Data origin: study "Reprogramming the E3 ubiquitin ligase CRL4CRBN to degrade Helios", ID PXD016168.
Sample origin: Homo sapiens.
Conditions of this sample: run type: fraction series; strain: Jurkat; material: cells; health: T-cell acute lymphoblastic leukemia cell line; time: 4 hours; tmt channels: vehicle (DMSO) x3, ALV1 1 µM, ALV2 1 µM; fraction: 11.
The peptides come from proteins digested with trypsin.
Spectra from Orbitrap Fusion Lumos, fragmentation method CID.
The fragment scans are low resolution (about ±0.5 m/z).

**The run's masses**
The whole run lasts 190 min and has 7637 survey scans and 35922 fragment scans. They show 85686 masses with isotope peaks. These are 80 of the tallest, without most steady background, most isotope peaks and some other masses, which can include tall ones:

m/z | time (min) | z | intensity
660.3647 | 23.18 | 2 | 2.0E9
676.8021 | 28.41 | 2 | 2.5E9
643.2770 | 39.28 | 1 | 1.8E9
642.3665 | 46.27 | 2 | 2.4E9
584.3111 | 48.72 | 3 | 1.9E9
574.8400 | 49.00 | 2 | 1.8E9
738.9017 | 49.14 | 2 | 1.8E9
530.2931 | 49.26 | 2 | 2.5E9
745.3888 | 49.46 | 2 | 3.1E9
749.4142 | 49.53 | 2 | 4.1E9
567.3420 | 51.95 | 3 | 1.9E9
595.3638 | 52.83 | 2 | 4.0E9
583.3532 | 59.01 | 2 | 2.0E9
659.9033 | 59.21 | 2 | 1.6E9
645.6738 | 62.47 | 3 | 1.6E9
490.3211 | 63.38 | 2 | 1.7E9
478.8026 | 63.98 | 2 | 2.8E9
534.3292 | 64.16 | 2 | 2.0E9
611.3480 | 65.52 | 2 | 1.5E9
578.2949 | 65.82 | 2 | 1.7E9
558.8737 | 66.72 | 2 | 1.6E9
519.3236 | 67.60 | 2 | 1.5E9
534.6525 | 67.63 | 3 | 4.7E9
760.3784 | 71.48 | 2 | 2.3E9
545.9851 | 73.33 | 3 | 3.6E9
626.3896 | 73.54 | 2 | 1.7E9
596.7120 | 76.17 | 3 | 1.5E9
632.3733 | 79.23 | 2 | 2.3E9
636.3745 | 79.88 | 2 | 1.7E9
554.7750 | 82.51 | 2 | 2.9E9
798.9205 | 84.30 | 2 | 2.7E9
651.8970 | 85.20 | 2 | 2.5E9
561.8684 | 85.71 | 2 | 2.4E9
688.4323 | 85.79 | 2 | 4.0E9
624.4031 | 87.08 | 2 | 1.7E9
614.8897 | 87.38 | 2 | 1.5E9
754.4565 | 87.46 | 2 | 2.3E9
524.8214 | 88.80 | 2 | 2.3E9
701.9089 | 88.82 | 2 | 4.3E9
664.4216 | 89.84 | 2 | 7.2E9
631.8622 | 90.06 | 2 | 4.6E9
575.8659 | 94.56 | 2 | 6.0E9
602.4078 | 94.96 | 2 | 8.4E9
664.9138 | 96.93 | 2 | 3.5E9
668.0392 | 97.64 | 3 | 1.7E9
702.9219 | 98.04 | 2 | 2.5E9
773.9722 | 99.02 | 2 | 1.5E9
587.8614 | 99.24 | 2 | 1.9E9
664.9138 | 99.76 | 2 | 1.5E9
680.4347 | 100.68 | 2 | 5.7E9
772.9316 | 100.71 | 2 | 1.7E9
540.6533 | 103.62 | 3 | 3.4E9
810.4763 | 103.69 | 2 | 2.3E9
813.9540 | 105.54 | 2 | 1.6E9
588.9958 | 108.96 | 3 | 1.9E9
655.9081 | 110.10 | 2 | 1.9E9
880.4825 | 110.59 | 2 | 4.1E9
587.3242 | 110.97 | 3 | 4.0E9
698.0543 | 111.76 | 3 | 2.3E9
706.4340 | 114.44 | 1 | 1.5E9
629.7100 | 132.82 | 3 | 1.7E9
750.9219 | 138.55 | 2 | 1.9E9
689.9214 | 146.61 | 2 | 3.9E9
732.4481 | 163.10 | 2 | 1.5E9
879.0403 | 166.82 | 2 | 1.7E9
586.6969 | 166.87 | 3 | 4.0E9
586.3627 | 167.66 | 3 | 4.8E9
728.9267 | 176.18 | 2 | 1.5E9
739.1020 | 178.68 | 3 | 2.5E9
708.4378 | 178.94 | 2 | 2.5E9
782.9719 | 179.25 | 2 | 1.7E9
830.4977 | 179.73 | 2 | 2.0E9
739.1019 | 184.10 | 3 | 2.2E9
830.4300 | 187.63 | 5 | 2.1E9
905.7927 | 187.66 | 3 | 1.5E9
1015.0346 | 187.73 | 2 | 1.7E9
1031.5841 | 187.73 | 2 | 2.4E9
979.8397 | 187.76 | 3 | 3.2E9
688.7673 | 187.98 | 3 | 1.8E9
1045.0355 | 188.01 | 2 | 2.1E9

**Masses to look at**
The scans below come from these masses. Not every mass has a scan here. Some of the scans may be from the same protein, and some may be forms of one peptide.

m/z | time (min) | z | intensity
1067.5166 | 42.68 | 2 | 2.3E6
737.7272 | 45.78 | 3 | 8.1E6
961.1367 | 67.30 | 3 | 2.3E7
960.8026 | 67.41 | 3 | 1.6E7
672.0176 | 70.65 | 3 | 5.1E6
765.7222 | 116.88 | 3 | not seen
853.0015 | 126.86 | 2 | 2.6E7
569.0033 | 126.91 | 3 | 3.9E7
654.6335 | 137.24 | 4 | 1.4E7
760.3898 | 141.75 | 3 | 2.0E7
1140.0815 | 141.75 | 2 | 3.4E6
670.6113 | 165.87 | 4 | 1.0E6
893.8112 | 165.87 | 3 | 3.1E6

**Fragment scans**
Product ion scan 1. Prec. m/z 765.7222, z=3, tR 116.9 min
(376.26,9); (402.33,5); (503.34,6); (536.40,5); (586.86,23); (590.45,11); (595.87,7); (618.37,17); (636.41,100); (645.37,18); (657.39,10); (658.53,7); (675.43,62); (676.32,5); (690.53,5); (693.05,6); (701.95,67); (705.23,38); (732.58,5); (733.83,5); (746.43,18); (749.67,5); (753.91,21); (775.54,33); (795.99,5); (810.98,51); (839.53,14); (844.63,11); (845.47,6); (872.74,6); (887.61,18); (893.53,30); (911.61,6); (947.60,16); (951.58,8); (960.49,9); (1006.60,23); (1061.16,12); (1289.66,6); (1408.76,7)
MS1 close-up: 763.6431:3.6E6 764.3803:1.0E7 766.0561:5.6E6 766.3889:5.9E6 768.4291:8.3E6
Assignment: [TMT6plex]-M[Oxidation]QEAPESATVIFAGDTNLR (probable)
Assigned peaks: 636.41 b10-H2O(2+) | 701.95 b11(2+) | 675.43 y6 | 810.98 b13(2+) | 705.23 b4 | 775.54 b12(2+) | 893.53 y8 | 1006.60 y9 | 586.86 b9-H2O(2+) | 645.37 b10(2+) | 746.43 y7 | 618.37 y5 | 947.60 b16(2+) | 839.53 b14(2+) | 1061.16 b18(2+) | 657.39 y6-H2O | 595.87 b9(2+) | 1289.66 b10 | 693.05 b11-H2O(2+) | 503.34 y4 | 676.32 y6 isotope | 402.33 y3 | 795.99 y15(2+)

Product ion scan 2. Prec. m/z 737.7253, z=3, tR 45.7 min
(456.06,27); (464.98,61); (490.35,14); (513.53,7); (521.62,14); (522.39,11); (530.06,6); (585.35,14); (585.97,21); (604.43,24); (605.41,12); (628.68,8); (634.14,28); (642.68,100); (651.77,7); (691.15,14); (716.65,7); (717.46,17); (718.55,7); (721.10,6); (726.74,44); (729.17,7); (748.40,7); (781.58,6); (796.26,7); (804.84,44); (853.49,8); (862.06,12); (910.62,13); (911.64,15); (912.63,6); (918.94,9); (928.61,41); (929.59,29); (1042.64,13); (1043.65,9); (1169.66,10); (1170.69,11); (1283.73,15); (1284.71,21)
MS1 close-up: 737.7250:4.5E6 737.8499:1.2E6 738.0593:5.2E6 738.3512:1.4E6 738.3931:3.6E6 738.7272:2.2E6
Assignment: [TMT6plex]-HETALEMQNPNLNNK[TMT6plex] (secure)
Assigned peaks: 642.68 b9(2+) | 464.98 y6(2+) | 804.84 b12(2+) | 928.61 y6 | 929.59 y6 isotope | 456.06 b6(2+) | 604.43 y3 | 585.97 y8(2+) | 1284.71 y9-NH3 | 717.46 y4 | 911.64 y6-NH3 | 1283.73 b9 | 521.62 b7(2+) or y7(2+) | 490.35 y2 | 585.35 b8(2+) | 691.15 b10(2+) | 910.62 b6 or y6-H2O | 1042.64 y7 | 605.41 y3 isotope | 1170.69 y8 | 1169.66 b8 | 1043.65 y7 isotope | 918.94 b14(2+) | 718.55 y4 isotope | 912.63 y6-NH3 isotope | 781.58 b5

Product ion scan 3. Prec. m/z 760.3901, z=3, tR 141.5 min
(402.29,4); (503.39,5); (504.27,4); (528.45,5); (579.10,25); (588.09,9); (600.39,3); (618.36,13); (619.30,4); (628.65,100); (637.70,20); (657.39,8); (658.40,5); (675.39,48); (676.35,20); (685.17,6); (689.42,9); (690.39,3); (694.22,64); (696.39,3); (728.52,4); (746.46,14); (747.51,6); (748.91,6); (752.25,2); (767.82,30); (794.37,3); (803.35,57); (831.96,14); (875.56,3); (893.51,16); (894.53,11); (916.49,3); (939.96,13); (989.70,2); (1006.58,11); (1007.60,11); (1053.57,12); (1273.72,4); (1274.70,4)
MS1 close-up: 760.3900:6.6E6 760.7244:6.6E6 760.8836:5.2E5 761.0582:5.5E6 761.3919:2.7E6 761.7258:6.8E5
Against scan 1, the neutral mass is about 16.00 Da lighter. Shared peaks include that scan's y3, y4, y6, y7, y8 and y9. Moved by the same mass, divided by the ion's charge: that scan's b4 to 689.42, b9(2+) to 588.09, b10 to 1273.72, b10(2+) to 637.70, b11(2+) to 694.22.
Assignment: [TMT6plex]-MQEAPESATVIFAGDTNLR (secure)
Assigned peaks: 628.65 b10-H2O(2+) | 694.22 b11(2+) | 803.35 b13(2+) | 675.39 y6 | 767.82 b12(2+) | 579.10 b9-H2O(2+) | 676.35 y6 isotope | 637.70 b10(2+) | 893.51 y8 | 746.46 y7 | 939.96 b16(2+) | 618.36 y5 or b3 | 894.53 y8 isotope | 1006.58 y9 | 689.42 b4 | 588.09 b9(2+) | 657.39 y6-H2O | 503.39 y4 | 402.29 y3 | 728.52 y7-H2O | 1273.72 b10 | 690.39 b4 isotope | 875.56 y8-H2O

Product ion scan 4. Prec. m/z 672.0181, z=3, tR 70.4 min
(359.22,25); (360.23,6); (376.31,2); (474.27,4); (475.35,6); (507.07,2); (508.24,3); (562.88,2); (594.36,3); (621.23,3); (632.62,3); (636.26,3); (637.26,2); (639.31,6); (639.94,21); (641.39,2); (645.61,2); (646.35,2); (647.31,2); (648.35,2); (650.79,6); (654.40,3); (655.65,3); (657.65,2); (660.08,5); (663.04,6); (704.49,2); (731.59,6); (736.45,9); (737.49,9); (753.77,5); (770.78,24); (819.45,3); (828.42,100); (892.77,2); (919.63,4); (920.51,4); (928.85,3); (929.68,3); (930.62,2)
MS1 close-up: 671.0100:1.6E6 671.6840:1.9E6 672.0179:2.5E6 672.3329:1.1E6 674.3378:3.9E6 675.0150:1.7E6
Assignment: unassigned

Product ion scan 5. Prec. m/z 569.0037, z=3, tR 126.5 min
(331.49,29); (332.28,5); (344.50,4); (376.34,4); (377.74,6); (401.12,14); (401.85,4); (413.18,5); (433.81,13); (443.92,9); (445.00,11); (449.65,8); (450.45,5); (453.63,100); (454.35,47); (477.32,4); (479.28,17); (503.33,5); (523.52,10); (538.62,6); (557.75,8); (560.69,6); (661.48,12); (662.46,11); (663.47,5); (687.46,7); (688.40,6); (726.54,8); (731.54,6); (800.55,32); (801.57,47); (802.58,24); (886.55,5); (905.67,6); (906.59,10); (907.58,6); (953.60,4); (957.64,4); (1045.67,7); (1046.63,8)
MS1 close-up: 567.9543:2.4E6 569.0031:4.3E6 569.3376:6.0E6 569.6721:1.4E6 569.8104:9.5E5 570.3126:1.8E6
Assignment: [TMT6plex]-SQEIIPFPSTK[TMT6plex] (secure)
Assigned peaks: 453.63 y6(2+) | 800.55 b5 | 331.49 y4(2+) | 401.12 b5(2+) | 661.48 y4 | 557.75 y8-H2O(2+) or y8-NH3(2+) | 449.65 b6(2+) | 687.46 b4 | 905.67 y6 | 477.32 y2 | 376.34 y1

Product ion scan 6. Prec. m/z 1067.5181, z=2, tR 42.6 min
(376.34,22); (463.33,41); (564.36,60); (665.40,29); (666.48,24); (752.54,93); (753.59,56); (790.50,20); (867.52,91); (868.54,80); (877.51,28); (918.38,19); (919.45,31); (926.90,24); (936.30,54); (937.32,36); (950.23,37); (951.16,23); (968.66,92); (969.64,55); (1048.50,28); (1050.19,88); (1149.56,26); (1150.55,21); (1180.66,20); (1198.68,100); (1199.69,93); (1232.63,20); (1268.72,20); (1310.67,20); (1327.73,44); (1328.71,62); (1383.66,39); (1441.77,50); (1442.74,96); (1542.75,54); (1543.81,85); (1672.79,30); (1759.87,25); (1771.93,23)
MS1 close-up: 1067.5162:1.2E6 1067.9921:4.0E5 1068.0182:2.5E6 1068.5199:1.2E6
Assignment: TYVDLTNEETTDSTTSK[TMT6plex] (secure)
Assigned peaks: 1198.68 y9 | 1199.69 y9 isotope | 752.54 y5 | 968.66 y7 | 867.52 y6 | 564.36 y3 | 753.59 y5 isotope | 969.64 y7 isotope | 1542.75 y12 | 1441.77 y11 | 1327.73 y10 | 463.33 y2 | 919.45 b8-NH3 | 665.40 y4 or a6 | 1048.50 b9-NH3 | 1149.56 b10-NH3 | 376.34 y1 | 1150.55 b10-NH3 isotope | 1310.67 y10-NH3 | 790.50 b7-NH3 | 1180.66 y9-H2O | 918.38 b8-H2O

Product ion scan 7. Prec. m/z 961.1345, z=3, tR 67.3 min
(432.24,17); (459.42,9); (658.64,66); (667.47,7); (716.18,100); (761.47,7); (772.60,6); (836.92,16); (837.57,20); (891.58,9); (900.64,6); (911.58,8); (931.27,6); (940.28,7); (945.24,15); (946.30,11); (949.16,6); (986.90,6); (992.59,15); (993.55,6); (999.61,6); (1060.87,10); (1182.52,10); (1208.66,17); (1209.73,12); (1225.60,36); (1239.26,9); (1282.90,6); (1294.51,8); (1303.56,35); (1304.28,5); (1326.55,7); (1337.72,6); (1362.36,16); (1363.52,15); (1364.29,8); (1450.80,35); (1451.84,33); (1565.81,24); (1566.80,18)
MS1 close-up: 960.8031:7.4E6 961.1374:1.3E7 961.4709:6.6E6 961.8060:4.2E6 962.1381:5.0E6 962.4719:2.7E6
Assignment: [TMT6plex]-SDISERPSVDDIESETGSTGALETR selected as M+1 (uncertain)
Assigned peaks: 716.18 b11(2+) | 658.64 b10(2+) | 1303.56 b23(2+) | 1450.80 y14 | 1451.84 y14 isotope | 1565.81 y15 | 1566.80 y15 isotope | 1208.66 y12 | 432.24 b2 | 836.92 b13(2+) | 945.24 b15(2+) | 992.59 y10 | 1209.73 y12 isotope | 1182.52 b21(2+) | 1060.87 y20(2+) | 459.42 b6(2+) | 891.58 y9 | 1294.51 b23-H2O(2+) or b23-NH3(2+) | 761.47 b5 | 993.55 y10 isotope | 900.64 b6-NH3 | 772.60 b12(2+) | 1337.72 y13 | 1282.90 y24(2+)

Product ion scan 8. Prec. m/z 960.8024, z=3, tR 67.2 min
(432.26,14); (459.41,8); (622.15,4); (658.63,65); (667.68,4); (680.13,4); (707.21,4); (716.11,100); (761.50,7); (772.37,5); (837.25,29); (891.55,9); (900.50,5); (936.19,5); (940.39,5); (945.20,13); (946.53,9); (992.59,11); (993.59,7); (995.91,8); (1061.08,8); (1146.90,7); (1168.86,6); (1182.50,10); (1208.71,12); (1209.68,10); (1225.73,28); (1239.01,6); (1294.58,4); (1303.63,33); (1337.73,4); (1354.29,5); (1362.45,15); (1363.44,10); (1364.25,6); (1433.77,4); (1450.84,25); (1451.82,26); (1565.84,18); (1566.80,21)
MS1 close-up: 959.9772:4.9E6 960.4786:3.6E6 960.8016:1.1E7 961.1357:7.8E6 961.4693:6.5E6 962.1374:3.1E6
Assignment: [TMT6plex]-SDISERPSVDDIESETGSTGALETR (secure)
Assigned peaks: 716.11 b11(2+) | 658.63 b10(2+) | 837.25 b13(2+) | 1451.82 y14 isotope | 1450.84 y14 | 1566.80 y15 isotope | 1565.84 y15 | 432.26 b2 | 945.20 b15(2+) | 1208.71 y12 | 992.59 y10 | 1209.68 y12 isotope | 1182.50 b21(2+) | 891.55 y9 | 459.41 b6(2+) | 995.91 b16(2+) | 761.50 b5 | 1146.90 b20(2+) | 993.59 y10 isotope | 1168.86 y22(2+) | 1239.01 b22(2+) | 772.37 b12(2+) | 900.50 b6-NH3 | 936.19 b15-H2O(2+) | 1337.73 y13 | 1433.77 y14-NH3

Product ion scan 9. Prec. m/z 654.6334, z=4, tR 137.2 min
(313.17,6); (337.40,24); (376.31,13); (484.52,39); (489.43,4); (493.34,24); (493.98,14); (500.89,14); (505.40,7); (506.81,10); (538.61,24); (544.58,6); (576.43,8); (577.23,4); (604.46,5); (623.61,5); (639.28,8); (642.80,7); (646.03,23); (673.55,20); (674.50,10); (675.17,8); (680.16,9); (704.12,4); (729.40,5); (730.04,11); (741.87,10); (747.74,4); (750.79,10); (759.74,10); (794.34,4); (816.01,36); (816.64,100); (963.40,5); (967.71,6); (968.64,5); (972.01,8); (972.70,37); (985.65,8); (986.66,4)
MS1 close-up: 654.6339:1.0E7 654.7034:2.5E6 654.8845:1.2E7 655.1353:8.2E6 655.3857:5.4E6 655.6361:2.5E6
Assignment: [TMT6plex]-HPDLVRPLQMTIPGGTPSLK[TMT6plex] (probable)
Assigned peaks: 816.01 b12(2+) | 493.34 y8(2+) | 337.40 y4(2+) | 673.55 y4 | 376.31 y1 | 730.04 y12(2+) | 750.79 y19(3+) or b11-H2O(2+) | 759.74 b11(2+) | 506.81 b11(3+) | 674.50 y4 isotope | 680.16 y17(3+) | 576.43 y3 | 972.01 b16(2+) | 985.65 y8 | 967.71 y8-H2O | 986.66 y8 isotope | 489.43 y2 | 577.23 y3 isotope

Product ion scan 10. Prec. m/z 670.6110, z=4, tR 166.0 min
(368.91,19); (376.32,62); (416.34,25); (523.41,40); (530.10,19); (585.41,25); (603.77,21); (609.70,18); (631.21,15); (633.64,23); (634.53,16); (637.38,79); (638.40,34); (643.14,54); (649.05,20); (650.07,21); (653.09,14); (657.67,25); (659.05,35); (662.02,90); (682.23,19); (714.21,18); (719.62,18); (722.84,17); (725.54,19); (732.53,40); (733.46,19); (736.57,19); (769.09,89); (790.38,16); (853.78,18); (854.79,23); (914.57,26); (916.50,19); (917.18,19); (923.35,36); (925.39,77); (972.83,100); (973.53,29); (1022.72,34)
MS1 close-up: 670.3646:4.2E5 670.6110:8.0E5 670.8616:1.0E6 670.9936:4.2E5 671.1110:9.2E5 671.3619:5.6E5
Assignment: [TMT6plex]-GLQGFVGSTC[Carbamidomethyl]PHIC[Carbamidomethyl]TVVNFK[TMT6plex] (probable)
Assigned peaks: 972.83 b16(2+) | 637.38 y3 | 925.39 y14(2+) | 376.32 y1 | 732.53 b5 | 523.41 y2 | 923.35 b15(2+) | 638.40 y3 isotope | 585.41 b4 | 650.07 y15(3+) | 736.57 y4 | 368.91 y4(2+) | 733.46 b5 isotope | 722.84 y10(2+)

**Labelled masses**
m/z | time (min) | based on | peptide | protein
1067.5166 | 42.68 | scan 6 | TYVDLTNEETTDSTTSK[TMT6plex] | TDP2
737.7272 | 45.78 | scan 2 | [TMT6plex]-HETALEMQNPNLNNK[TMT6plex] | FAM111B
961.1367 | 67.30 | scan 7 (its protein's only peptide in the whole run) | [TMT6plex]-SDISERPSVDDIESETGSTGALETR selected as M+1 (uncertain) | C2CD2L, if the peptide is right (rests on one peptide)
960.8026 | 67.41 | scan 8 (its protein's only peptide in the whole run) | [TMT6plex]-SDISERPSVDDIESETGSTGALETR | C2CD2L (rests on one peptide)
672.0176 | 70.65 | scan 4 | no label | -
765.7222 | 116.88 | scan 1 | [TMT6plex]-M[Oxidation]QEAPESATVIFAGDTNLR | TDP2
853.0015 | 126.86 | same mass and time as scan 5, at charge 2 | [TMT6plex]-SQEIIPFPSTK[TMT6plex] | TDP2
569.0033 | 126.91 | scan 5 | [TMT6plex]-SQEIIPFPSTK[TMT6plex] | TDP2
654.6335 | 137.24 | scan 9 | [TMT6plex]-HPDLVRPLQMTIPGGTPSLK[TMT6plex] | FAM120B
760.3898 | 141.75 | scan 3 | [TMT6plex]-MQEAPESATVIFAGDTNLR | TDP2
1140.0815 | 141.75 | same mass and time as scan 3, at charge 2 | [TMT6plex]-MQEAPESATVIFAGDTNLR | TDP2
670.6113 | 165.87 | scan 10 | [TMT6plex]-GLQGFVGSTC[Carbamidomethyl]PHIC[Carbamidomethyl]TVVNFK[TMT6plex] | FAM120B
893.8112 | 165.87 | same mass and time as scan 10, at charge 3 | [TMT6plex]-GLQGFVGSTC[Carbamidomethyl]PHIC[Carbamidomethyl]TVVNFK[TMT6plex] | FAM120B

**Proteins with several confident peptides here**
- Scans 1, 3, 5 and 6: 3 peptides of Tyrosyl-DNA phosphodiesterase 2 (TDP2, O95551). These scans cover residues 83-99, 193-203 and 248-266 of its 362 residues.
- Scans 9 and 10: 2 peptides of Constitutive coactivator of peroxisome proliferator-activated receptor gamma (FAM120B, Q96EK7). These scans cover residues 5-24 and 660-679 of its 910 residues.